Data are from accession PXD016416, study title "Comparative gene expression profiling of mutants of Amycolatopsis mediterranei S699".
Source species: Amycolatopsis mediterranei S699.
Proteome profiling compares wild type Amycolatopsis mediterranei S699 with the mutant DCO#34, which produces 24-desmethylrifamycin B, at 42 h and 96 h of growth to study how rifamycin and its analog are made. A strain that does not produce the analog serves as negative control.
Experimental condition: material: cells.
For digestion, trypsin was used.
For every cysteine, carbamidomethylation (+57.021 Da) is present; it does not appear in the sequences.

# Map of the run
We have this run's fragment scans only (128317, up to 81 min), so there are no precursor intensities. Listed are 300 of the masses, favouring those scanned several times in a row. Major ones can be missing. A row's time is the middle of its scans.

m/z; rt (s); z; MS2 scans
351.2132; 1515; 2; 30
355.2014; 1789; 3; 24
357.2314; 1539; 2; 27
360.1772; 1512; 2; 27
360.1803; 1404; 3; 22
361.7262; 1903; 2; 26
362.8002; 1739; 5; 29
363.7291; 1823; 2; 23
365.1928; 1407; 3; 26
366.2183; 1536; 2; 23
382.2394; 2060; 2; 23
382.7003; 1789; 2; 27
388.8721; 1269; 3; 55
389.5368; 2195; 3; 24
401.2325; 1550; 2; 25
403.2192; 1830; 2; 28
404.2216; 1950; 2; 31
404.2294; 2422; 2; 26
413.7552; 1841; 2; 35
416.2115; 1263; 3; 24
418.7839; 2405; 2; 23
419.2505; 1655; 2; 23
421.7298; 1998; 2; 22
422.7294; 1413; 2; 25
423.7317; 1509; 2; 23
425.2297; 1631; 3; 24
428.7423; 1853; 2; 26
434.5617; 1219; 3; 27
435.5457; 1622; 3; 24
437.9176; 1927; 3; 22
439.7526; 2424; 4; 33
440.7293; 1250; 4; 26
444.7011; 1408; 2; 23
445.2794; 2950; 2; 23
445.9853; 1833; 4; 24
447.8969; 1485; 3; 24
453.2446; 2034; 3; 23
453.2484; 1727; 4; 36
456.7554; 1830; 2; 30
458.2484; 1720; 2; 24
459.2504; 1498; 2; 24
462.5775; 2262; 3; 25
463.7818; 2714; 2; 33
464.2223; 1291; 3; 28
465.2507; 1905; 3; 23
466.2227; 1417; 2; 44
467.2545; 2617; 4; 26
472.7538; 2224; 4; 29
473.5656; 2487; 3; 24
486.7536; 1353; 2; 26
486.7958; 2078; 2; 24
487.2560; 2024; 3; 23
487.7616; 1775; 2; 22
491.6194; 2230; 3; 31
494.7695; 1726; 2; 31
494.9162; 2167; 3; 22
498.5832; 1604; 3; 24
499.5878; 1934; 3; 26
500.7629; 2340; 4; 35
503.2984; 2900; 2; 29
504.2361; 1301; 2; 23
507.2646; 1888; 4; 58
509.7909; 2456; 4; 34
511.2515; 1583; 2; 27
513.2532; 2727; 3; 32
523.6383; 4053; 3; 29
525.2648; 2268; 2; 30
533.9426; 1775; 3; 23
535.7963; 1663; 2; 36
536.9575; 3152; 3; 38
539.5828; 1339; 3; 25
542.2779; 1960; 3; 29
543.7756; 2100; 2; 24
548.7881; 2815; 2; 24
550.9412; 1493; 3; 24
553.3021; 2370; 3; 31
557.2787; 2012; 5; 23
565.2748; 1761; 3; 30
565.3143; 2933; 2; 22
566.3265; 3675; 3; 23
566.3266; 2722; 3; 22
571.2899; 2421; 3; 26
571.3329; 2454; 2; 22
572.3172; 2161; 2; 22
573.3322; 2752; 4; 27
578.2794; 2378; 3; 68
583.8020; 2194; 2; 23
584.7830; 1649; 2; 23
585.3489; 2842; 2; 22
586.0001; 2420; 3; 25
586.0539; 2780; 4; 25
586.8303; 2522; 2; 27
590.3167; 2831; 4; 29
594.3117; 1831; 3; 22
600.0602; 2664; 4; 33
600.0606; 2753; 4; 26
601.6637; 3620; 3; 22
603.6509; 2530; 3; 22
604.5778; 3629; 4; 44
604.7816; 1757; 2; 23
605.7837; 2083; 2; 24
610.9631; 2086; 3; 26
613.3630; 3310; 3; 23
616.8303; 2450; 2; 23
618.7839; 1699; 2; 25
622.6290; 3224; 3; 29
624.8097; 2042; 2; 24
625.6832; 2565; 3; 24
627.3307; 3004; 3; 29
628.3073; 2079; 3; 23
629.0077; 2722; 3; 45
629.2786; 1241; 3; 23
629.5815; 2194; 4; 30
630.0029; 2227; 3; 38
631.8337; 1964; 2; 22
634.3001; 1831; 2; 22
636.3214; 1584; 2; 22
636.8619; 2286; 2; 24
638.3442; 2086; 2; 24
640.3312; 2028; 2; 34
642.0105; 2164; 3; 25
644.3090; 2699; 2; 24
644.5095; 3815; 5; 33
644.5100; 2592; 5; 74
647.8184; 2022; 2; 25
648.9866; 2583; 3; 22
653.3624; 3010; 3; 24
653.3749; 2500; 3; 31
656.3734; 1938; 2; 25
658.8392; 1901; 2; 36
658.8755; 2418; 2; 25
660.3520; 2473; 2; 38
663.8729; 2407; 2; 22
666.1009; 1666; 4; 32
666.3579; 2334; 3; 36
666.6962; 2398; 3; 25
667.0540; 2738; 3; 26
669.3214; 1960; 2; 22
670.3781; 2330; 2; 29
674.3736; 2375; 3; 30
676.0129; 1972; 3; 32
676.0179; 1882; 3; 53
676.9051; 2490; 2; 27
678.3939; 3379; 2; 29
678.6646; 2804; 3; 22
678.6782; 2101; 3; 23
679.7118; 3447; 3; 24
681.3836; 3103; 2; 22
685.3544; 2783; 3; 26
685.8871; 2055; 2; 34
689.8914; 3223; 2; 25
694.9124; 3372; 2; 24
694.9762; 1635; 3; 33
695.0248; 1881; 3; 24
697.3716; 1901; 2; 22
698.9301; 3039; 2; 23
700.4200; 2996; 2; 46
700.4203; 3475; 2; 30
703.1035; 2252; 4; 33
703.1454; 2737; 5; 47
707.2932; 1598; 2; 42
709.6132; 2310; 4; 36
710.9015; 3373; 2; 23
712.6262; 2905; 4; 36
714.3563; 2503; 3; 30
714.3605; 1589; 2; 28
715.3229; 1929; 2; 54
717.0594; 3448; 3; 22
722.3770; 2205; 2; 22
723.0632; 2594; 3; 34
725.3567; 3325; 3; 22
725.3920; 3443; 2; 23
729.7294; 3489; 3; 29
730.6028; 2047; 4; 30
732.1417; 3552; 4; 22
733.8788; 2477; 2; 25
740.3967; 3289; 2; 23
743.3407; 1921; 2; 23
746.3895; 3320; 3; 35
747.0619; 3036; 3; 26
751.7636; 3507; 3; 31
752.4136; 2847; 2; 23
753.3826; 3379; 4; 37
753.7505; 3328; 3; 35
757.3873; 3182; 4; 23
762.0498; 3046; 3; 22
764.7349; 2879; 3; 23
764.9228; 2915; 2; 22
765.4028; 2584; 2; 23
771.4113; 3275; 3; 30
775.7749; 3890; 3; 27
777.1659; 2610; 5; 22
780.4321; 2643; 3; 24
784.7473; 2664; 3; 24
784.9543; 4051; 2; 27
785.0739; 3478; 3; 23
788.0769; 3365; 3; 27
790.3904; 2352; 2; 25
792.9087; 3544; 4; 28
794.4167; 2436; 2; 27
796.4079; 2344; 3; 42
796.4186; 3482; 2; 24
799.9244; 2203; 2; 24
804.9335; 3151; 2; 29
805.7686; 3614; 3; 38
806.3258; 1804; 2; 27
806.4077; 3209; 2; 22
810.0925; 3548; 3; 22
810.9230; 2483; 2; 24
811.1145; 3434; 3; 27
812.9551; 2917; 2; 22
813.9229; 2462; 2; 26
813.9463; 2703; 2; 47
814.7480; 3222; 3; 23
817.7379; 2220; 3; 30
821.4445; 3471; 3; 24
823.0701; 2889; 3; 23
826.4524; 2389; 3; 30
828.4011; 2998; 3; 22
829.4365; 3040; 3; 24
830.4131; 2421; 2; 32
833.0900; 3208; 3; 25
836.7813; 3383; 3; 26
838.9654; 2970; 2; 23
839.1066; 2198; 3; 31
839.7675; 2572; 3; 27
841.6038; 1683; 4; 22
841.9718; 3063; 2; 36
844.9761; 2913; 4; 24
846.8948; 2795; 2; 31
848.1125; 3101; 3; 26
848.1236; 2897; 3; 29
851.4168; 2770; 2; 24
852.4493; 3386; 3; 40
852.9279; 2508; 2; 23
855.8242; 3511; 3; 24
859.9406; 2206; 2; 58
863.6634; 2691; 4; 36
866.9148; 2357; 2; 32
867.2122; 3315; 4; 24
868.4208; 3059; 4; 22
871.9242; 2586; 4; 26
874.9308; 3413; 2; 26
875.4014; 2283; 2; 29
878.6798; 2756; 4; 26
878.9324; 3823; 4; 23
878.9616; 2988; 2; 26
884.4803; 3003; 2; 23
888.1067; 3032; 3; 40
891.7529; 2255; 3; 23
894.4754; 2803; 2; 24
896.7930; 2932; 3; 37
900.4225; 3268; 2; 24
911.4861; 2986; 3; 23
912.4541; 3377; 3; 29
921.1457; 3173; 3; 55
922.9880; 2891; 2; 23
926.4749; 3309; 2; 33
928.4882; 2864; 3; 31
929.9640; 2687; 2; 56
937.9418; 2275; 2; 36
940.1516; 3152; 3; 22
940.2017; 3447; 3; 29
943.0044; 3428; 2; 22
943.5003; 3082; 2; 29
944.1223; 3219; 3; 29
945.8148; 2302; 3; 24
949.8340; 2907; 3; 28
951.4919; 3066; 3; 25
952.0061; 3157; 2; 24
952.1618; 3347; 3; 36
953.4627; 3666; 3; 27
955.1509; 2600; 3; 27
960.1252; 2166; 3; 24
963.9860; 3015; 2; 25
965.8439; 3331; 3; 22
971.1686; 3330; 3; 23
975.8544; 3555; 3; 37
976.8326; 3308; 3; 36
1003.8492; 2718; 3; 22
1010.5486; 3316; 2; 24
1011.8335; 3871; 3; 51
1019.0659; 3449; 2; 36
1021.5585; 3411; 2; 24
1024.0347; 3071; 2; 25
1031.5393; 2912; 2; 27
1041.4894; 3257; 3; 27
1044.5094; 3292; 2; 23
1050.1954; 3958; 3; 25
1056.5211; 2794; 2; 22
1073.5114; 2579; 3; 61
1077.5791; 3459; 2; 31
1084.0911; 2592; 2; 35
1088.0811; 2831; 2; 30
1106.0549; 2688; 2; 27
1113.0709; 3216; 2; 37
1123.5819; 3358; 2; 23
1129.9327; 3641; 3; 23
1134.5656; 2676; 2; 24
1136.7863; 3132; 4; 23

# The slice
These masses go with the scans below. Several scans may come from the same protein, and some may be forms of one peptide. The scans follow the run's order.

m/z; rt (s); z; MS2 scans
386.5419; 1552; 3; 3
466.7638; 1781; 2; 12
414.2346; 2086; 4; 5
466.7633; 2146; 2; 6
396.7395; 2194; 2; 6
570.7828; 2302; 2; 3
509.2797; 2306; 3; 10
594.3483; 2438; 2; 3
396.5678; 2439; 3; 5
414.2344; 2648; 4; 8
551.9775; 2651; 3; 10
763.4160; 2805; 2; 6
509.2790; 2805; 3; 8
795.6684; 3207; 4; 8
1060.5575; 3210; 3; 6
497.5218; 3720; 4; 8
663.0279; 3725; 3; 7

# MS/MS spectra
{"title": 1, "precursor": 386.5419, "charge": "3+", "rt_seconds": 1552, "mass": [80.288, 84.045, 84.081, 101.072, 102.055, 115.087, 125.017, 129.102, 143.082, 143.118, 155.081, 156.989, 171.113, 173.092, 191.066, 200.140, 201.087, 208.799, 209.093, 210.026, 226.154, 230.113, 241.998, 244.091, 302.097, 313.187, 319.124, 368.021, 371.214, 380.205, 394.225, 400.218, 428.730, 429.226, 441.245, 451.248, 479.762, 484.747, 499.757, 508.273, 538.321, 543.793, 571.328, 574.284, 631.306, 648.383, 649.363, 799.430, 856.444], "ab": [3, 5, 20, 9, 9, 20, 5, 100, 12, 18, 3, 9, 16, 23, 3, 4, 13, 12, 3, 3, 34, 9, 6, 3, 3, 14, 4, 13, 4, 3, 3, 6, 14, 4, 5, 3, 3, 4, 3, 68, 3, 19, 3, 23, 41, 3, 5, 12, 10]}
Proposed peptide: AAGGNAQTVGRR (very likely)
Protein: Small ribosomal subunit protein uS9 (rpsI, A0A9R0U647)
Interpreted peaks: [(508.273, "y10²⁺"), (115.087, "a2"), (543.793, "y11²⁺"), (143.082, "b2"), (101.072, "Q immonium"), (400.218, "internal AQTV"), (84.045, "Q-NH3 immonium"), (371.214, "y3-NH3"), (479.762, "y9²⁺"), (499.757, "y10-NH3²⁺"), (571.328, "y5-NH3"), (451.248, "y8²⁺"), (394.225, "y7²⁺")]

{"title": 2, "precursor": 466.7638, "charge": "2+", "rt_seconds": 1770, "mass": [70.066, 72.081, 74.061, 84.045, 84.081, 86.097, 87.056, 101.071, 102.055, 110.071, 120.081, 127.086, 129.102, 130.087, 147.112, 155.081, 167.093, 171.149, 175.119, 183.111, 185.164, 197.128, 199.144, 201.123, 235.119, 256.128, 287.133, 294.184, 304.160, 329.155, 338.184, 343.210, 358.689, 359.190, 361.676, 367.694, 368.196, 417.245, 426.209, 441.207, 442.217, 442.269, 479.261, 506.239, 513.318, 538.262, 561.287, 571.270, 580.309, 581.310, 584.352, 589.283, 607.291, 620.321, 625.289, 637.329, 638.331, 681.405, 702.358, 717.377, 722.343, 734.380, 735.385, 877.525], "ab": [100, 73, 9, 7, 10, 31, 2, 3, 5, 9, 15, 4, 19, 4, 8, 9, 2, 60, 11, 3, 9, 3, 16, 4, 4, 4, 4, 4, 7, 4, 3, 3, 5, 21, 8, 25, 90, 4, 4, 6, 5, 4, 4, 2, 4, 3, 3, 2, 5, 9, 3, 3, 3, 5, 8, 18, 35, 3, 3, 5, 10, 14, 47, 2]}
Proposed peptide: VVPGTGQFK (near certain)
Protein: Small ribosomal subunit protein uS9 (rpsI, A0A9R0U647)
Interpreted peaks: [(70.066, "P immonium"), (72.081, "V immonium"), (171.149, "a2"), (367.694, "y7²⁺"), (129.102, "y1-H2O"), (637.329, "y6"), (199.144, "b2"), (120.081, "F immonium"), (734.380, "y7"), (84.081, "K-NH3 immonium"), (155.081, "internal PG"), (74.061, "T immonium"), (147.112, "y1"), (84.045, "Q-NH3 immonium"), (441.207, "internal PGTGQ"), (580.309, "y5"), (358.689, "y7-H2O²⁺"), (294.184, "y2"), (479.261, "y4"), (256.128, "internal PGT"), (130.087, "y1-NH3"), (287.133, "internal TGQ"), (127.086, "internal PG-CO"), (101.071, "Q immonium"), (197.128, "internal VP")]
Likely also present: EVTGHPVPAAVAPR (3+), giving y1 175.119, y3 343.210, y6 584.352, y7 681.405, y9 877.525

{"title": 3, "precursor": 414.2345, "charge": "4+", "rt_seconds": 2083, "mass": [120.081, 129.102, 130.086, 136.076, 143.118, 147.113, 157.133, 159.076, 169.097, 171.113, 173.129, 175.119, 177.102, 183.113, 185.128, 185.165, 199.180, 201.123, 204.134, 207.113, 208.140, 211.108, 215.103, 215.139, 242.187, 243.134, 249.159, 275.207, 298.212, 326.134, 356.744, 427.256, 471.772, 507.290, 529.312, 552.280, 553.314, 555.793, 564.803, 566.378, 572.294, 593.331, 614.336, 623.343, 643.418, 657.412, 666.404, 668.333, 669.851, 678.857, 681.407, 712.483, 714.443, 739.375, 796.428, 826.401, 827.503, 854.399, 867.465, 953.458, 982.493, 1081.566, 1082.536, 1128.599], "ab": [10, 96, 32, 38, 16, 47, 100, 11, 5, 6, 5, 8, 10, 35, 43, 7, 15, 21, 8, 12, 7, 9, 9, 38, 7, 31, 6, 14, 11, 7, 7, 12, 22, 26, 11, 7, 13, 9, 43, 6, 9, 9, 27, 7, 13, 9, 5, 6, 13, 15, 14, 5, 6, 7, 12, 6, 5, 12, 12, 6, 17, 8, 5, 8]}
Proposed peptide: ALIEVDADDRPALKK (near certain)
Protein: Small ribosomal subunit protein uS9 (rpsI, A0A9R0U647)
Interpreted peaks: [(157.133, "a2"), (129.102, "y1-H2O"), (147.113, "y1"), (564.803, "y10²⁺"), (185.128, "b2"), (215.139, "internal IE-CO"), (130.086, "y1-NH3"), (243.134, "internal IE"), (614.336, "y11²⁺"), (507.290, "y9²⁺"), (471.772, "y8²⁺"), (678.857, "y12²⁺"), (275.207, "y2"), (669.851, "y12-H2O²⁺"), (427.256, "b4"), (298.212, "b3"), (555.793, "y10-H2O²⁺"), (215.103, "internal VD"), (1128.599, "y10"), (356.744, "y6²⁺"), (242.187, "internal LK"), (623.343, "b6-H2O"), (827.503, "y7"), (712.483, "y6"), (169.097, "internal PA")]

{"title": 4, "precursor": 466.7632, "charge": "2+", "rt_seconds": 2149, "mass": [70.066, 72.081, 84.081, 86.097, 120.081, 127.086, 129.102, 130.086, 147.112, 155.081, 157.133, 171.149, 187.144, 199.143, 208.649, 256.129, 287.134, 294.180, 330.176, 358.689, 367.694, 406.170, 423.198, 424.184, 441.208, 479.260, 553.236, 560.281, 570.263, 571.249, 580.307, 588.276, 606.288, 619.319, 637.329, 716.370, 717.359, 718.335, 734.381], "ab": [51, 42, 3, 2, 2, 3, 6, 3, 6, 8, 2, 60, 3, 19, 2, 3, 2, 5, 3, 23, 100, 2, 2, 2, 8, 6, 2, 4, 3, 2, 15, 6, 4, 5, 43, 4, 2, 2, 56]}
The same precursor as scan 2, but 6 min later. Recurring here: that scan's b2, y1, y2, y4, y5, y6, y7 and y7²⁺.
Proposed peptide: VVPGTGQFK (near certain)
Protein: Small ribosomal subunit protein uS9 (rpsI, A0A9R0U647)
Interpreted peaks: [(367.694, "y7²⁺"), (171.149, "a2"), (734.381, "y7"), (70.066, "P immonium"), (637.329, "y6"), (72.081, "V immonium"), (358.689, "y7-H2O²⁺"), (199.143, "b2"), (580.307, "y5"), (155.081, "internal PG"), (441.208, "internal PGTGQ"), (129.102, "y1-H2O"), (147.112, "y1"), (479.260, "y4"), (588.276, "internal PGTGQF"), (294.180, "y2"), (619.319, "y6-H2O"), (716.370, "y7-H2O"), (84.081, "K-NH3 immonium"), (127.086, "internal PG-CO"), (256.129, "internal PGT"), (130.086, "y1-NH3"), (120.081, "F immonium"), (287.134, "internal TGQ"), (717.359, "y7-NH3")]

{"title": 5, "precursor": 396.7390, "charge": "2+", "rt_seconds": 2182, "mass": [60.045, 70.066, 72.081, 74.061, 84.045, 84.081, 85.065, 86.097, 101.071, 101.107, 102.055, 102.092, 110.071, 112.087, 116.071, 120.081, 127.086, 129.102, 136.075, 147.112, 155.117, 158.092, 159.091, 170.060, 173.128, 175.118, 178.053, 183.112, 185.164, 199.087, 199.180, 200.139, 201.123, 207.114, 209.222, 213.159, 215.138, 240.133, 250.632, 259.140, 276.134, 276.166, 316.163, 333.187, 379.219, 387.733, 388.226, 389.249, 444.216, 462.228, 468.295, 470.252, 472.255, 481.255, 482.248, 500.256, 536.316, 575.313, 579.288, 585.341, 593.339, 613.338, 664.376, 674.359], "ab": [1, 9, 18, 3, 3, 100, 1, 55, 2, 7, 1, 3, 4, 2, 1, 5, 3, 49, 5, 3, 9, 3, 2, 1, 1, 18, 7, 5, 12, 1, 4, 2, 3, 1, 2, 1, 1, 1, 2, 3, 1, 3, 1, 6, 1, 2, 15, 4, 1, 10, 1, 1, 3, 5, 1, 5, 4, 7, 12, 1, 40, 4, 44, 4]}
Proposed peptide: KAGFLTR (near certain)
Protein: Small ribosomal subunit protein uS9 (rpsI, A0A9R0U647)
Interpreted peaks: [(84.081, "K-NH3 immonium"), (86.097, "L/I immonium"), (664.376, "y6"), (593.339, "y5"), (175.118, "y1"), (388.226, "prec-NH3²⁺"), (101.107, "a1"), (183.112, "b2-NH3"), (120.081, "F immonium"), (389.249, "y3"), (536.316, "y4"), (158.092, "y1-NH3"), (74.061, "T immonium"), (259.140, "y2-NH3"), (276.166, "y2"), (200.139, "b2"), (387.733, "prec-H2O²⁺"), (112.087, "R-NH3 immonium"), (276.134, "internal AGF"), (240.133, "b3-NH3")]

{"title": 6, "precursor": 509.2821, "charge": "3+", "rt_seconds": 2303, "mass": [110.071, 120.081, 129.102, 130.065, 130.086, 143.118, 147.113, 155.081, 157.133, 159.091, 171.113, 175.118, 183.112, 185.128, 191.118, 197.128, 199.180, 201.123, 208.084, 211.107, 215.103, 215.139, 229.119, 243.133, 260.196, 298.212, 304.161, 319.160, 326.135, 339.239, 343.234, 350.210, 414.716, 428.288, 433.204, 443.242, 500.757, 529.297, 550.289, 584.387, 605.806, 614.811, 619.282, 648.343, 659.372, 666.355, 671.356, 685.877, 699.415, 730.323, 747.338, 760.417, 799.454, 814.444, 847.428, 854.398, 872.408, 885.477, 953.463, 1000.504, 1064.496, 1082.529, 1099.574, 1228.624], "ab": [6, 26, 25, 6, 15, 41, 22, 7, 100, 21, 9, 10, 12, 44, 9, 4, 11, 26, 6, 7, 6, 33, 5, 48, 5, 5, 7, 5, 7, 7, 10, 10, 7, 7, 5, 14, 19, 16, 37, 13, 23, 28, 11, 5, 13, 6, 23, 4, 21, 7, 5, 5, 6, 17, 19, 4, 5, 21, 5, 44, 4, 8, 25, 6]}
Relative to scan 3, the neutral mass is about 128.08 Da lighter. Shared peaks include that scan's b2, b3 and y1. Moved by the same mass, divided by the ion's charge: that scan's y6 to 584.387 (y5 here), y7 to 699.415 (y6 here), y9²⁺ to 443.242 (y8²⁺ here), y10 to 1000.504 (y9 here), y10²⁺ to 500.757 (y9²⁺ here).
Proposed peptide: ALIEVDADDRPALK (very likely)
Protein: Small ribosomal subunit protein uS9 (rpsI, A0A9R0U647)
Interpreted peaks: [(157.133, "a2"), (243.133, "internal IE"), (185.128, "b2"), (1000.504, "y9"), (550.289, "y10²⁺"), (215.139, "internal IE-CO"), (614.811, "y11²⁺"), (201.123, "internal EV-CO"), (129.102, "y1-H2O"), (1099.574, "y10"), (605.806, "y11-H2O²⁺"), (671.356, "y12²⁺"), (147.113, "y1"), (885.477, "y8"), (699.415, "y6"), (500.757, "y9²⁺"), (814.444, "y7"), (130.086, "y1-NH3"), (443.242, "y8²⁺"), (584.387, "y5"), (350.210, "y6²⁺"), (211.107, "internal EV-H2O"), (428.288, "y4"), (215.103, "internal VD"), (1228.624, "y11"), (260.196, "y2"), (298.212, "b3"), (229.119, "internal EV")]

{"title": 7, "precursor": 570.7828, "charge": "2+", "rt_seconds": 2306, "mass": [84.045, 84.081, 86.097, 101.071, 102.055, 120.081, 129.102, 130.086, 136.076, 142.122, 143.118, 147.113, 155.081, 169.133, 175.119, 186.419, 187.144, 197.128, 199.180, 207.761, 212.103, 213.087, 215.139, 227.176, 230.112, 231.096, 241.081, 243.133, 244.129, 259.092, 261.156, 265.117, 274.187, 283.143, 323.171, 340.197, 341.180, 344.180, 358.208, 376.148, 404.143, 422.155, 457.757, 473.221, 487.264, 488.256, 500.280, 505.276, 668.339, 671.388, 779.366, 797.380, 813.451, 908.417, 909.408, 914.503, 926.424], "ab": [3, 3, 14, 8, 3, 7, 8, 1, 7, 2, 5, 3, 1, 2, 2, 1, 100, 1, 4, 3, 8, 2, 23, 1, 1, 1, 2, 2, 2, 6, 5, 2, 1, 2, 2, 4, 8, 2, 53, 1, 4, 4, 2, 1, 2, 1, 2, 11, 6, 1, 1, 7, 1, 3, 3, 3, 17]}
Proposed peptide: TLEEYFPNK (near certain)
Protein: Small ribosomal subunit protein uS9 (rpsI, A0A9R0U647)
Interpreted peaks: [(187.144, "a2"), (358.208, "y3"), (215.139, "b2"), (926.424, "y7"), (86.097, "L/I immonium"), (505.276, "y4"), (129.102, "y1-H2O"), (212.103, "internal PN"), (341.180, "y3-NH3"), (120.081, "F immonium"), (136.076, "Y immonium"), (797.380, "y6"), (668.339, "y5"), (259.092, "internal EE"), (261.156, "y2"), (422.155, "internal EEY"), (340.197, "y3-H2O"), (404.143, "internal EEY-H2O"), (84.045, "E-H2O immonium"), (84.081, "K-NH3 immonium"), (908.417, "y7-H2O"), (147.113, "y1"), (102.055, "E immonium"), (344.180, "b3"), (243.133, "internal LE"), (244.129, "y2-NH3"), (241.081, "internal EE-H2O"), (487.264, "y4-H2O"), (779.366, "y6-H2O"), (231.096, "internal EE-CO"), (197.128, "b2-H2O"), (130.086, "y1-NH3"), (473.221, "b4")]

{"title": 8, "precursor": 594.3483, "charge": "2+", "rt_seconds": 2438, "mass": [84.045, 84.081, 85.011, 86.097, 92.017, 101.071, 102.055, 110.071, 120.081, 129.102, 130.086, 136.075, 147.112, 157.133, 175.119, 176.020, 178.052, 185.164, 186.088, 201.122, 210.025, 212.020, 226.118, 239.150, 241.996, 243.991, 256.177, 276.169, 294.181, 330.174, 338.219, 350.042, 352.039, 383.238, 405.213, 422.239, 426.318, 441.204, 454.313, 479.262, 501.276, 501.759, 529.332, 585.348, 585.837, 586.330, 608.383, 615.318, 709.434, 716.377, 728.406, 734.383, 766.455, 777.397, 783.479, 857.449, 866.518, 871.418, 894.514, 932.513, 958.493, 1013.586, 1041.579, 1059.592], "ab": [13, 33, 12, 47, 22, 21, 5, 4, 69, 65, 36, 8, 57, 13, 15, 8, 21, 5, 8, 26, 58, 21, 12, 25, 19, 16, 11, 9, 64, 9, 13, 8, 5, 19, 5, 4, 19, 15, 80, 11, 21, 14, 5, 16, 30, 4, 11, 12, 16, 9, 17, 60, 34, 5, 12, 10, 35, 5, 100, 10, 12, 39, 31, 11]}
Against scan 2, the neutral mass is about 255.17 Da heavier. Recurring here: that scan's y1, y2, y4 and y7. Moved by the same mass: that scan's b2 to 454.313 (b4 here).
Proposed peptide: VRVVPGTGQFK (near certain)
Protein: Small ribosomal subunit protein uS9 (rpsI, A0A9R0U647)
Interpreted peaks: [(894.514, "b9"), (454.313, "b4"), (120.081, "F immonium"), (129.102, "y1-H2O"), (294.181, "y2"), (734.383, "y7"), (147.112, "y1"), (1013.586, "a10"), (130.086, "y1-NH3"), (866.518, "a9"), (766.455, "b8"), (84.081, "K-NH3 immonium"), (1041.579, "b10"), (585.837, "prec-NH3²⁺"), (239.150, "b2-NH3"), (101.071, "Q immonium"), (426.318, "a4"), (709.434, "b7"), (585.348, "prec-H2O²⁺"), (84.045, "Q-NH3 immonium"), (338.219, "b3-NH3"), (608.383, "b6"), (479.262, "y4"), (256.177, "b2"), (932.513, "y9"), (716.377, "y7-H2O"), (276.169, "y2-H2O"), (186.088, "internal GQ"), (405.213, "y3-NH3"), (422.239, "y3")]

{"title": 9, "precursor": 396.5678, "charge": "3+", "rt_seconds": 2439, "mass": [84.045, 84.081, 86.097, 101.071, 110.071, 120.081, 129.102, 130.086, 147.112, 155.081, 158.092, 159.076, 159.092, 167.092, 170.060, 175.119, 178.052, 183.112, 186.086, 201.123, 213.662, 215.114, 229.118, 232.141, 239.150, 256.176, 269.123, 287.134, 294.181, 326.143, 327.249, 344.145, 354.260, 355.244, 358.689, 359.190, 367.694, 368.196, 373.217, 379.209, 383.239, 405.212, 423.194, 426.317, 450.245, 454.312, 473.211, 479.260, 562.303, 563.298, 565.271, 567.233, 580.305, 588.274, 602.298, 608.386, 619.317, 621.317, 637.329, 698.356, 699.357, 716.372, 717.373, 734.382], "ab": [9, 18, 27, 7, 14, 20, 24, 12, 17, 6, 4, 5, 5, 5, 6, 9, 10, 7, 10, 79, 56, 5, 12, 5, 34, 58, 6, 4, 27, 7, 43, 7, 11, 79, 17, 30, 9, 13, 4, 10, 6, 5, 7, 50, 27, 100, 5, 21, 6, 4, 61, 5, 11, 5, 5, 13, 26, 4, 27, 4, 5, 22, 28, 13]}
Same neutral mass as scan 8, in a different charge state and at about the same time. Recurring here: scan 8's b2, b4, b6, y1, y2, y4 and y7.
Proposed peptide: VRVVPGTGQFK (near certain)
Protein: Small ribosomal subunit protein uS9 (rpsI, A0A9R0U647)
Interpreted peaks: [(454.312, "b4"), (355.244, "b3"), (256.176, "b2"), (426.317, "a4"), (327.249, "a3"), (239.150, "b2-NH3"), (294.181, "y2"), (637.329, "y6"), (619.317, "y6-H2O"), (129.102, "y1-H2O"), (716.372, "y7-H2O"), (479.260, "y4"), (120.081, "b2-NH3²⁺"), (84.081, "K-NH3 immonium"), (358.689, "y7-H2O²⁺"), (147.112, "y1"), (734.382, "y7"), (608.386, "b6"), (130.086, "y1-NH3"), (580.305, "y5"), (186.086, "internal GQ"), (367.694, "y7²⁺"), (84.045, "Q-NH3 immonium"), (101.071, "Q immonium"), (269.123, "internal TGQ-H2O"), (155.081, "internal PG"), (159.076, "internal GT"), (405.212, "y3-NH3"), (588.274, "internal PGTGQF"), (287.134, "internal TGQ"), (158.092, "internal GQ-CO")]

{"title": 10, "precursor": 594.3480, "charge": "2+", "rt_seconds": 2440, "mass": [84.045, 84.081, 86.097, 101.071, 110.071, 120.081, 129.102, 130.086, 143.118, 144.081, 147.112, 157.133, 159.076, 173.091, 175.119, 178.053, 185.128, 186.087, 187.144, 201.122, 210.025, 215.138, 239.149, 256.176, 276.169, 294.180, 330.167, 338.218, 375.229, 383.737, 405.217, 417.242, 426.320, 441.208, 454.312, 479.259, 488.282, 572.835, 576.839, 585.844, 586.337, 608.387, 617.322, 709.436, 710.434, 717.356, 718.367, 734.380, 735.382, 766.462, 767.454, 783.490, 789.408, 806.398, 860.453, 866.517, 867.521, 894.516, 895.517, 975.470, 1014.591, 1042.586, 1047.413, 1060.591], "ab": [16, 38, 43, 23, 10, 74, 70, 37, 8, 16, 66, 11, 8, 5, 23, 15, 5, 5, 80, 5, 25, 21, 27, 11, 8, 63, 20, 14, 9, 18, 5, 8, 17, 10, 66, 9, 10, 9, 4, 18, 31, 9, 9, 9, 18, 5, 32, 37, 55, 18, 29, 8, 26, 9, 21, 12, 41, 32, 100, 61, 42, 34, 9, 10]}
Same neutral mass as scan 9, at another charge and at about the same time. Shared peaks include scan 9's b2, b4, b6, y1, y2, y4 and y7.
Proposed peptide: VRVVPGTGQFK (near certain)
Protein: Small ribosomal subunit protein uS9 (rpsI, A0A9R0U647)
Interpreted peaks: [(120.081, "F immonium"), (129.102, "y1-H2O"), (147.112, "y1"), (454.312, "b4"), (294.180, "y2"), (84.081, "K-NH3 immonium"), (130.086, "y1-NH3"), (734.380, "y7"), (894.516, "b9"), (239.149, "b2-NH3"), (101.071, "Q immonium"), (766.462, "b8"), (383.737, "b8²⁺"), (426.320, "a4"), (84.045, "Q-NH3 immonium"), (338.218, "b3-NH3"), (866.517, "a9"), (256.176, "b2"), (441.208, "internal PGTGQ"), (479.259, "y4"), (608.387, "b6"), (709.436, "b7"), (276.169, "y2-H2O"), (405.217, "y3-NH3"), (717.356, "y7-NH3")]
Likely also present: TLDAATEAIER (2+), giving y1 175.119, b2 215.138, b3 330.167, y3 417.242, y4 488.282, y5 617.322, y6 718.367, y7 789.408, y9 975.470

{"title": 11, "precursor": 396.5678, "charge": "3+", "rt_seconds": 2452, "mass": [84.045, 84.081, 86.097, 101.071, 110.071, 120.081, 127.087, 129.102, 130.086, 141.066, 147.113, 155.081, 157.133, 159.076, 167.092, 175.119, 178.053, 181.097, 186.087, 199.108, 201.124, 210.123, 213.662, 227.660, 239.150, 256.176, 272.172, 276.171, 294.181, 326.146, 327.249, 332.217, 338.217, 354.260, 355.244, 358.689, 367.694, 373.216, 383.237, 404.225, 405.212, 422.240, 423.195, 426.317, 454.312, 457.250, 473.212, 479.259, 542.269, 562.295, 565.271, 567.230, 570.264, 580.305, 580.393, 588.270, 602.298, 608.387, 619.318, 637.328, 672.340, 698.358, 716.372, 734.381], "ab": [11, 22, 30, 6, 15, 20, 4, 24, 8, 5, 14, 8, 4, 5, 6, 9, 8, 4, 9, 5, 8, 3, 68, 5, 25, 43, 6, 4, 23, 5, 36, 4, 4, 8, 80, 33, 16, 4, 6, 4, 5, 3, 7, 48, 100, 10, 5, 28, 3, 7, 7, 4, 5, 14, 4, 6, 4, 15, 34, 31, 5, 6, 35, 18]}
The same precursor as scan 9 and at about the same time. Recurring here: that scan's b6, y1, y2, y4, y5, y6, y7 and y7²⁺.
Proposed peptide: VRVVPGTGQFK (near certain)
Protein: Small ribosomal subunit protein uS9 (rpsI, A0A9R0U647)
Interpreted peaks: [(454.312, "b4"), (355.244, "b3"), (426.317, "a4"), (256.176, "b2"), (327.249, "a3"), (716.372, "y7-H2O"), (619.318, "y6-H2O"), (358.689, "y7-H2O²⁺"), (637.328, "y6"), (479.259, "y4"), (239.150, "b2-NH3"), (129.102, "y1-H2O"), (294.181, "y2"), (84.081, "K-NH3 immonium"), (120.081, "b2-NH3²⁺"), (734.381, "y7"), (367.694, "y7²⁺"), (608.387, "b6"), (147.113, "y1"), (580.305, "y5"), (84.045, "Q-NH3 immonium"), (186.087, "internal GQ"), (130.086, "y1-NH3"), (155.081, "internal PG"), (562.295, "y5-H2O"), (101.071, "Q immonium"), (159.076, "internal GT"), (405.212, "y3-NH3"), (141.066, "internal GT-H2O"), (227.660, "b4²⁺"), (404.225, "y3-H2O"), (276.171, "y2-H2O"), (127.087, "internal PG-CO"), (338.217, "b3-NH3"), (580.393, "a6"), (422.240, "y3")]

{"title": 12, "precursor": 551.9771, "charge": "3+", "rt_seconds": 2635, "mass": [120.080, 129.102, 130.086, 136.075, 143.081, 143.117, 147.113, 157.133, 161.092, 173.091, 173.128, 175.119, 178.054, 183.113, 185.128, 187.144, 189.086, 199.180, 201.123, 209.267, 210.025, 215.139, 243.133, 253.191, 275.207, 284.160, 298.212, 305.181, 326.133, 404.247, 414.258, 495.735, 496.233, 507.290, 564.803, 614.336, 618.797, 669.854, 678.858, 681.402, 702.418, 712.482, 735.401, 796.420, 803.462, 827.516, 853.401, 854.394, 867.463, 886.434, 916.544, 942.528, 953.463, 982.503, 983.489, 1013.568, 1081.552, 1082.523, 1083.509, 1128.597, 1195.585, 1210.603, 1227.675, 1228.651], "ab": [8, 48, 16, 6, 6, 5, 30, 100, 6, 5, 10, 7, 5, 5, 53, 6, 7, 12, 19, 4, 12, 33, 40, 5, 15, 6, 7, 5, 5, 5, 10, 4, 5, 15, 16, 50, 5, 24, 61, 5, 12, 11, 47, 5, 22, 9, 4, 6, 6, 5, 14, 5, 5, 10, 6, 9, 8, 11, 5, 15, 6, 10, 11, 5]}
The same neutral mass as scan 3, in a different charge state, but 9 min later. Shared peaks include that scan's y2, y6, y7, y9²⁺, y10, y10²⁺, y11²⁺ and y12²⁺.
Proposed peptide: ALIEVDADDRPALKK (near certain)
Protein: Small ribosomal subunit protein uS9 (rpsI, A0A9R0U647)
Interpreted peaks: [(157.133, "a2"), (678.858, "y12²⁺"), (185.128, "b2"), (614.336, "y11²⁺"), (129.102, "y1-H2O"), (735.401, "y13²⁺"), (243.133, "internal IE"), (215.139, "internal IE-CO"), (147.113, "y1"), (669.854, "y12-H2O²⁺"), (130.086, "y1-NH3"), (564.803, "y10²⁺"), (507.290, "y9²⁺"), (275.207, "y2"), (1128.597, "y10"), (1227.675, "y11"), (712.482, "y6"), (414.258, "y7²⁺"), (827.516, "y7"), (1013.568, "y9"), (298.212, "b3"), (1195.585, "b11"), (942.528, "y8")]
Likely also present: STLTNALVGTK (2+), giving b2 189.086, y3 305.181, y4 404.247, y7 702.418, y8 803.462, y9 916.544

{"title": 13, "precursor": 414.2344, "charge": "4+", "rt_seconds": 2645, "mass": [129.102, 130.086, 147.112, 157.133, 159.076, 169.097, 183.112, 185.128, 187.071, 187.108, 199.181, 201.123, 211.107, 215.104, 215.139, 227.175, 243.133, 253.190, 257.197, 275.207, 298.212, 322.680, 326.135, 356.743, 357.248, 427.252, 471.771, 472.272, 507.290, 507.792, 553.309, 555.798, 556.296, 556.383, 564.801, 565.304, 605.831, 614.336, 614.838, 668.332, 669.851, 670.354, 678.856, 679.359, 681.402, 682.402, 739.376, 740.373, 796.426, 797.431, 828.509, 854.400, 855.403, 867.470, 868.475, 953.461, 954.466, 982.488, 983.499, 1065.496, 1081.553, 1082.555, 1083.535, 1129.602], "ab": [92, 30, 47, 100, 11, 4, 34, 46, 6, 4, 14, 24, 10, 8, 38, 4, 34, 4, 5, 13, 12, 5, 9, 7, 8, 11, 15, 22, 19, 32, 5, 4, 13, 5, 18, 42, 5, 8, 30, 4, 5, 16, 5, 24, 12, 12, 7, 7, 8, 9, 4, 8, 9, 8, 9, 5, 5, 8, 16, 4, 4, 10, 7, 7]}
Same precursor as scan 3, but 9 min later. Recurring here: scan 3's y1, y2, y6²⁺, y8²⁺, y9²⁺, y10²⁺, y11²⁺ and y12²⁺.
Proposed peptide: ALIEVDADDRPALKK (near certain)
Protein: Small ribosomal subunit protein uS9 (rpsI, A0A9R0U647)
Interpreted peaks: [(157.133, "a2"), (129.102, "y1-H2O"), (147.112, "y1"), (185.128, "b2"), (130.086, "y1-NH3"), (507.290, "y9²⁺"), (564.801, "y10²⁺"), (471.771, "y8²⁺"), (275.207, "y2"), (556.296, "y10-NH3²⁺"), (298.212, "b3"), (427.252, "b4"), (614.336, "y11²⁺"), (356.743, "y6²⁺"), (669.851, "y12-H2O²⁺"), (257.197, "y2-H2O"), (678.856, "y12²⁺"), (556.383, "y5"), (555.798, "y10-H2O²⁺")]

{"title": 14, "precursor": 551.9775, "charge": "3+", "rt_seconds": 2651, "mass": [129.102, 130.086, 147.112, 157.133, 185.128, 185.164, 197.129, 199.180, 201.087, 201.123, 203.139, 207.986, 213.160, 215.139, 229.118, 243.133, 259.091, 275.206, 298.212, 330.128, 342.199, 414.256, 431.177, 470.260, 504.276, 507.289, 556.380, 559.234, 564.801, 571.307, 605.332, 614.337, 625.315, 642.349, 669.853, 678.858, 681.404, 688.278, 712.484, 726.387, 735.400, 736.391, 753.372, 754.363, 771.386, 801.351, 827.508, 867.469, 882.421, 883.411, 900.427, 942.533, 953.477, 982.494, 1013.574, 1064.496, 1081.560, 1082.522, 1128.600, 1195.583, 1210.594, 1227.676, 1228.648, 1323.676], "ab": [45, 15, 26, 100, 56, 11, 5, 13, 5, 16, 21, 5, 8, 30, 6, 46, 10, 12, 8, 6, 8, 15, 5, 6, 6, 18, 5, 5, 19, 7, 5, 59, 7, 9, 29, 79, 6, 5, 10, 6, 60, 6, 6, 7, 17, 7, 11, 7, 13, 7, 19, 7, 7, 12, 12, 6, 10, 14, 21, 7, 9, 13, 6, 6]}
The same precursor as scan 12 and at about the same time. Shared peaks include that scan's y9, y9²⁺, y10, y10²⁺, y11, y11²⁺, y12²⁺ and y13²⁺.
Proposed peptide: ALIEVDADDRPALKK (near certain)
Protein: Small ribosomal subunit protein uS9 (rpsI, A0A9R0U647)
Interpreted peaks: [(157.133, "a2"), (678.858, "y12²⁺"), (735.400, "y13²⁺"), (614.337, "y11²⁺"), (185.128, "b2"), (243.133, "internal IE"), (129.102, "y1-H2O"), (215.139, "internal IE-CO"), (669.853, "y12-H2O²⁺"), (147.112, "y1"), (1128.600, "y10"), (564.801, "y10²⁺"), (507.289, "y9²⁺"), (201.123, "internal EV-CO"), (414.256, "y7²⁺"), (130.086, "y1-NH3"), (1227.676, "y11"), (1013.574, "y9"), (275.206, "y2"), (827.508, "y7"), (712.484, "y6"), (298.212, "b3"), (342.199, "internal IEV"), (1195.583, "b11"), (942.533, "y8"), (229.118, "internal EV"), (726.387, "y13-H2O²⁺"), (556.380, "y5"), (605.332, "y11-H2O²⁺")]

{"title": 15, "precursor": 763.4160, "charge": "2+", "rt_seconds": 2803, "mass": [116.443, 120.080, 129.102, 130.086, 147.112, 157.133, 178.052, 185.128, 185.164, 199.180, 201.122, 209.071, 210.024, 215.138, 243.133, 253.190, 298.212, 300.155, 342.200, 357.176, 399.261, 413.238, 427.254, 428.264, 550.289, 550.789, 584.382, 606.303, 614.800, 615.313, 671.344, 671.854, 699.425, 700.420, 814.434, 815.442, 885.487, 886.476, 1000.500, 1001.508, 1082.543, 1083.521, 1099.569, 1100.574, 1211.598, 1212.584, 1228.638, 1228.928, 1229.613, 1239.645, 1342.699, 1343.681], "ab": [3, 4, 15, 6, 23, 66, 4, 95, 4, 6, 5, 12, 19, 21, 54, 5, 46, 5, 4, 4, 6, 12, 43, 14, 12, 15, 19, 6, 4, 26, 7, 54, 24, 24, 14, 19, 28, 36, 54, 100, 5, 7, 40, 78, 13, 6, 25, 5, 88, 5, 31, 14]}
Same neutral mass as scan 6, at another charge, but 8 min later. Shared peaks include scan 6's y7, y8, y9, y10, y10²⁺, y11, y11²⁺ and y12²⁺.
Proposed peptide: ALIEVDADDRPALK (near certain)
Protein: Small ribosomal subunit protein uS9 (rpsI, A0A9R0U647)
Interpreted peaks: [(185.128, "b2"), (157.133, "a2"), (1000.500, "y9"), (243.133, "internal IE"), (298.212, "b3"), (427.254, "b4"), (1099.569, "y10"), (885.487, "y8"), (1228.638, "y11"), (699.425, "y6"), (147.112, "y1"), (215.138, "internal IE-CO"), (584.382, "y5"), (550.789, "y10²⁺+i"), (129.102, "y1-H2O"), (814.434, "y7"), (1211.598, "y11-NH3"), (550.289, "y10²⁺"), (671.344, "y12²⁺"), (130.086, "y1-NH3"), (606.303, "y11-NH3²⁺"), (399.261, "a4"), (1082.543, "y10-NH3"), (342.200, "internal IEV"), (614.800, "y11²⁺")]

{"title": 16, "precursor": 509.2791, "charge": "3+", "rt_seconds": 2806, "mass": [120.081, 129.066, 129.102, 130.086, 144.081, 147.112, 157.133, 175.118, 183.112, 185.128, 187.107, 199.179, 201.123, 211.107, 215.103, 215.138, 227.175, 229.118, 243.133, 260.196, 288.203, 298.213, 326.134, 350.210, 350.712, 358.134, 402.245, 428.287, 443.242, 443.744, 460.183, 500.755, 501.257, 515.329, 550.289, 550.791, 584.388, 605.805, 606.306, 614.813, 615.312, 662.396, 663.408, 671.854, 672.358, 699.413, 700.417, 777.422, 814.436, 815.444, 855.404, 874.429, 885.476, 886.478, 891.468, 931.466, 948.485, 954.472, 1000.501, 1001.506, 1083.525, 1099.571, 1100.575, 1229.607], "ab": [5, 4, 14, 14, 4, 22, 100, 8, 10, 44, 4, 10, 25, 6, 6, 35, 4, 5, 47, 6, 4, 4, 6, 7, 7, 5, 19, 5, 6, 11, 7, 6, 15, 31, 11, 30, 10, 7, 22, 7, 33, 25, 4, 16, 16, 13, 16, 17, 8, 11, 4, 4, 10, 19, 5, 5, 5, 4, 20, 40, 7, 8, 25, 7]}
Same neutral mass as scan 15, in a different charge state and at about the same time. The peaks in common include that scan's y5, y6, y7, y8, y9, y10, y10²⁺ and y11²⁺.
Proposed peptide: ALIEVDADDRPALK (near certain)
Protein: Small ribosomal subunit protein uS9 (rpsI, A0A9R0U647)
Interpreted peaks: [(157.133, "a2"), (185.128, "b2"), (147.112, "y1"), (1000.501, "y9"), (130.086, "y1-NH3"), (129.102, "y1-H2O"), (699.413, "y6"), (550.289, "y10²⁺"), (885.476, "y8"), (584.388, "y5"), (814.436, "y7"), (1099.571, "y10"), (605.805, "y11-H2O²⁺"), (614.813, "y11²⁺"), (350.210, "y6²⁺"), (260.196, "y2"), (500.755, "y9²⁺"), (443.242, "y8²⁺"), (428.287, "y4"), (298.213, "b3")]

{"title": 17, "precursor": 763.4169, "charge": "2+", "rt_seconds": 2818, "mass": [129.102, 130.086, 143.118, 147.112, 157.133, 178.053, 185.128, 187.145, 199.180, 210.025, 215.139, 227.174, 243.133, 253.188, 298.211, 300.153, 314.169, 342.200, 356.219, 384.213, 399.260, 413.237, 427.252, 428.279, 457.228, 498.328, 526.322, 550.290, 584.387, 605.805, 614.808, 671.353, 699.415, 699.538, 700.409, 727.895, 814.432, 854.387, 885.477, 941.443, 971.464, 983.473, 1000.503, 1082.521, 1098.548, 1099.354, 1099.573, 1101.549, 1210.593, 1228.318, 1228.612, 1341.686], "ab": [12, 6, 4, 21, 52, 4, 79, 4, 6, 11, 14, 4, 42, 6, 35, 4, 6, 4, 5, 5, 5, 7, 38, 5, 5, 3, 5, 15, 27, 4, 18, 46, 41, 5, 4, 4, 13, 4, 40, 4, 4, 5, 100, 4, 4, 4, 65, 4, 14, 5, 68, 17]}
Same precursor as scan 15 and at about the same time. Shared peaks include scan 15's y7, y8, y9, y10, y10²⁺, y11, y11²⁺ and y12²⁺.
Proposed peptide: ALIEVDADDRPALK (near certain)
Protein: Small ribosomal subunit protein uS9 (rpsI, A0A9R0U647)
Interpreted peaks: [(1000.503, "y9"), (185.128, "b2"), (1228.612, "y11"), (1099.573, "y10"), (157.133, "a2"), (671.353, "y12²⁺"), (243.133, "internal IE"), (699.415, "y6"), (885.477, "y8"), (427.252, "b4"), (298.211, "b3"), (584.387, "y5"), (147.112, "y1"), (614.808, "y11²⁺"), (1341.686, "y12"), (550.290, "y10²⁺"), (215.139, "internal IE-CO"), (1210.593, "y11-H2O"), (814.432, "y7"), (129.102, "y1-H2O"), (130.086, "y1-NH3"), (199.180, "internal LI-CO"), (399.260, "a4"), (983.473, "y9-NH3"), (457.228, "internal IEVD"), (356.219, "internal LIE"), (526.322, "b5"), (727.895, "y13²⁺"), (342.200, "internal IEV"), (1098.548, "b10"), (605.805, "y11-H2O²⁺"), (227.174, "internal LI"), (498.328, "a5")]

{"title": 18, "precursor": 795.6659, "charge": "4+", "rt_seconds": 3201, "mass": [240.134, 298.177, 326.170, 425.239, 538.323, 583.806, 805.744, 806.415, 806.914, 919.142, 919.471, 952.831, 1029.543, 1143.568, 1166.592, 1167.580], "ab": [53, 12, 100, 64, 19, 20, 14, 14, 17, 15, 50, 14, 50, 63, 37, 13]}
Proposed peptide: DPLVLVEKPDSFDIFANLHGGGVSGQAGALR (toss-up)
Protein: Small ribosomal subunit protein uS9 (rpsI, A0A9R0U647), if the peptide is right
Interpreted peaks: [(326.170, "b3"), (425.239, "b4"), (1143.568, "y23²⁺"), (1029.543, "y12"), (1166.592, "y13"), (583.806, "y13²⁺"), (538.323, "b5"), (806.914, "y17²⁺+i"), (919.142, "y27³⁺"), (806.415, "y17²⁺"), (298.177, "a3")]

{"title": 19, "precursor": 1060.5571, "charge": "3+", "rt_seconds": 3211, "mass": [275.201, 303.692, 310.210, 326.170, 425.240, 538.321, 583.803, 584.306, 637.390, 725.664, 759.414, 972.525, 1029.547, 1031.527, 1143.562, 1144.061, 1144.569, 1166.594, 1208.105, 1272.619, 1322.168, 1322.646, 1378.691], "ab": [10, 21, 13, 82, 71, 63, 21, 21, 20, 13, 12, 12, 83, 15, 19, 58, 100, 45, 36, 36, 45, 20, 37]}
Proposed peptide: DPLVLVEKPDSFDIFANLHGGGVSGQAGALR (very likely)
Protein: Small ribosomal subunit protein uS9 (rpsI, A0A9R0U647)
Interpreted peaks: [(1029.547, "y12"), (326.170, "b3"), (425.240, "b4"), (538.321, "b5"), (1166.594, "y13"), (584.306, "y13²⁺+i"), (583.803, "y13²⁺"), (637.390, "b6"), (1143.562, "y23²⁺"), (310.210, "internal PLV"), (972.525, "y11"), (759.414, "y8")]

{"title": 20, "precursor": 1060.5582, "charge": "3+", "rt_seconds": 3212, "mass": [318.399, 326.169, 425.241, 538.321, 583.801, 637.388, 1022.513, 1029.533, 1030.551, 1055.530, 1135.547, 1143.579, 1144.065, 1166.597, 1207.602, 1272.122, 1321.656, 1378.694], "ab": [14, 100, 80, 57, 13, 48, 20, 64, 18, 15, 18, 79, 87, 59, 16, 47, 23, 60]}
Same precursor as scan 19 and at about the same time. Shared peaks include that scan's b3, b4, b5, b6, y12, y13, y13²⁺ and y23²⁺.
Proposed peptide: DPLVLVEKPDSFDIFANLHGGGVSGQAGALR (very likely)
Protein: Small ribosomal subunit protein uS9 (rpsI, A0A9R0U647)
Interpreted peaks: [(326.169, "b3"), (425.241, "b4"), (1143.579, "y23²⁺"), (1029.533, "y12"), (1166.597, "y13"), (538.321, "b5"), (637.388, "b6"), (1272.122, "y25²⁺"), (1321.656, "y26²⁺"), (1207.602, "y24²⁺"), (583.801, "y13²⁺")]

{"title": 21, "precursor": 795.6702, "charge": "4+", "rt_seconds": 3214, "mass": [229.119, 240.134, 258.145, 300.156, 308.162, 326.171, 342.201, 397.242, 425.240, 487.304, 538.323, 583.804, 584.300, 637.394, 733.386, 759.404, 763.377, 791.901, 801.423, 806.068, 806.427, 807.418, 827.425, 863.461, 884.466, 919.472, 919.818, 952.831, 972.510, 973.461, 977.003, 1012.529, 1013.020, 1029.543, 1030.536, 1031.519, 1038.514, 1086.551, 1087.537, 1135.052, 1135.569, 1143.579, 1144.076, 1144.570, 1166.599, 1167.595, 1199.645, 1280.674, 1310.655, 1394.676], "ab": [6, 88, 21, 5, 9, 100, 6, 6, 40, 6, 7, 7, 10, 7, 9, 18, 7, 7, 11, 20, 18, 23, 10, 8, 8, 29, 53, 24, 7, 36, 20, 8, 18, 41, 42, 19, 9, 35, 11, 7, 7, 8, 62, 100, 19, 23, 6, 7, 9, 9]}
Same neutral mass as scan 20, at another charge and at about the same time. The peaks in common include scan 20's b3, b4, b5, b6, y12, y13, y13²⁺ and y23²⁺.
Proposed peptide: DPLVLVEKPDSFDIFANLHGGGVSGQAGALR (very likely)
Protein: Small ribosomal subunit protein uS9 (rpsI, A0A9R0U647)
Interpreted peaks: [(326.171, "b3"), (1029.543, "y12"), (425.240, "b4"), (1167.595, "y13+i"), (1166.599, "y13"), (806.427, "y17²⁺"), (759.404, "y8"), (584.300, "y13²⁺+i"), (308.162, "b3-H2O"), (1012.529, "y12-NH3"), (1143.579, "y23²⁺"), (1135.052, "y23-NH3²⁺"), (972.510, "y11"), (637.394, "b6"), (538.323, "b5"), (583.804, "y13²⁺"), (342.201, "internal LVE"), (397.242, "a4"), (487.304, "y5")]

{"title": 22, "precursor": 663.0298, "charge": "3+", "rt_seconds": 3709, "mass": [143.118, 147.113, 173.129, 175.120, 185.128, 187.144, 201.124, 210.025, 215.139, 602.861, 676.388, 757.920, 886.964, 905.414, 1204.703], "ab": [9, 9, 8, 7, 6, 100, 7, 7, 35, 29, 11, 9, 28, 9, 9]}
Against scan 7, this peptide measures about 846.52 Da heavier. Shared peaks include that scan's b2 and y1. Moved by the same mass: that scan's y3 to 1204.703 (y10 here).
Proposed peptide: TLEEYFPNKVHQQLIK (very likely)
Protein: Small ribosomal subunit protein uS9 (rpsI, A0A9R0U647)
Interpreted peaks: [(187.144, "y3²⁺"), (215.139, "b2"), (602.861, "y10²⁺"), (886.964, "y14²⁺"), (676.388, "y11²⁺"), (1204.703, "y10"), (147.113, "y1"), (757.920, "y12²⁺")]

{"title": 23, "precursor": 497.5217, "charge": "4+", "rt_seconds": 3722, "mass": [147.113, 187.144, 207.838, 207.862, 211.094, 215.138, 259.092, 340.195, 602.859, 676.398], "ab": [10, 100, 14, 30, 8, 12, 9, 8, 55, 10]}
The same neutral mass as scan 22, at another charge and at about the same time. The peaks in common include that scan's b2, y1, y3²⁺, y10²⁺ and y11²⁺.
Proposed peptide: TLEEYFPNKVHQQLIK (very likely)
Protein: Small ribosomal subunit protein uS9 (rpsI, A0A9R0U647)
Interpreted peaks: [(187.144, "y3²⁺"), (602.859, "y10²⁺"), (215.138, "b2"), (676.398, "y11²⁺"), (147.113, "y1"), (259.092, "internal EE"), (340.195, "internal PNK")]

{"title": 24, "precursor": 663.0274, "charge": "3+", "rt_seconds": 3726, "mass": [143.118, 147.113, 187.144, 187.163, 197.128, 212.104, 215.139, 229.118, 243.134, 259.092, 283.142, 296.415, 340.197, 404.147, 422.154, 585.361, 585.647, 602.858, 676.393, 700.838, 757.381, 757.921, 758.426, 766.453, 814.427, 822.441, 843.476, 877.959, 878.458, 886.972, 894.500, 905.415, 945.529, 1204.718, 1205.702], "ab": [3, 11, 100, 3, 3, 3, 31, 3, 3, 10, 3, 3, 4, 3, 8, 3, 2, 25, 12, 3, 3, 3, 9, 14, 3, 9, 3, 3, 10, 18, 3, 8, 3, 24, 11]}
The same neutral mass as scan 23, in a different charge state and at about the same time. Recurring here: that scan's b2, y1, y3²⁺, y10²⁺ and y11²⁺.
Proposed peptide: TLEEYFPNKVHQQLIK (near certain)
Protein: Small ribosomal subunit protein uS9 (rpsI, A0A9R0U647)
Interpreted peaks: [(187.144, "y3²⁺"), (215.139, "b2"), (602.858, "y10²⁺"), (1204.718, "y10"), (886.972, "y14²⁺"), (766.453, "y6"), (676.393, "y11²⁺"), (147.113, "y1"), (259.092, "internal EE"), (878.458, "y14-NH3²⁺"), (822.441, "y13²⁺"), (422.154, "internal EEY"), (340.197, "internal PNK"), (877.959, "y14-H2O²⁺"), (197.128, "b2-H2O"), (243.134, "internal LE"), (212.104, "internal PN"), (404.147, "internal EEY-H2O"), (757.921, "y12²⁺")]

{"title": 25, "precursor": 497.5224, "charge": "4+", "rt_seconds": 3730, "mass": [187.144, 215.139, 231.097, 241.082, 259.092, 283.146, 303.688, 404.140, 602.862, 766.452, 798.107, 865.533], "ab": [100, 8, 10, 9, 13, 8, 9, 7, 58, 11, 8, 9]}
Same neutral mass as scan 24, in a different charge state and at about the same time. The peaks in common include scan 24's b2, y3²⁺, y6 and y10²⁺.
Proposed peptide: TLEEYFPNKVHQQLIK (very likely)
Protein: Small ribosomal subunit protein uS9 (rpsI, A0A9R0U647)
Interpreted peaks: [(187.144, "y3²⁺"), (602.862, "y10²⁺"), (259.092, "internal EE"), (766.452, "y6"), (231.097, "internal EE-CO"), (865.533, "y7"), (241.082, "internal EE-H2O"), (215.139, "b2")]

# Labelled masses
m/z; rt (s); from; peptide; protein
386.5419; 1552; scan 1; AAGGNAQTVGRR; rpsI
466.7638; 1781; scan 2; VVPGTGQFK; rpsI
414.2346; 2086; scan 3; ALIEVDADDRPALKK; rpsI
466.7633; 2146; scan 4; VVPGTGQFK; rpsI
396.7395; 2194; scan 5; KAGFLTR; rpsI
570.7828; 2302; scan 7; TLEEYFPNK; rpsI
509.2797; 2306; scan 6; ALIEVDADDRPALK; rpsI
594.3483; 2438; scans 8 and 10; VRVVPGTGQFK; rpsI
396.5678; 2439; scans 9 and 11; VRVVPGTGQFK; rpsI
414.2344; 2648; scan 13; ALIEVDADDRPALKK; rpsI
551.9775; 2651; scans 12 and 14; ALIEVDADDRPALKK; rpsI
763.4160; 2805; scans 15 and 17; ALIEVDADDRPALK; rpsI
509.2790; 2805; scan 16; ALIEVDADDRPALK; rpsI
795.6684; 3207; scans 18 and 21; DPLVLVEKPDSFDIFANLHGGGVSGQAGALR; rpsI
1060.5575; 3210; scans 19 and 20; DPLVLVEKPDSFDIFANLHGGGVSGQAGALR; rpsI
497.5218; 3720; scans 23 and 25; TLEEYFPNKVHQQLIK; rpsI
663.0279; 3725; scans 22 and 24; TLEEYFPNKVHQQLIK; rpsI

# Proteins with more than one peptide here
- Scans 1, 2, 3, 4, 5, 6, 7, 8, 9, 10, 11, 12, 13, 14, 15, 16, 17, 19, 20, 21, 22, 23, 24 and 25: 9 peptides of Small ribosomal subunit protein uS9 (rpsI, A0A9R0U647). These scans cover residues 58-69, 76-86, 91-137 and 143-163 of its 187 residues. Scan 18 may belong here too.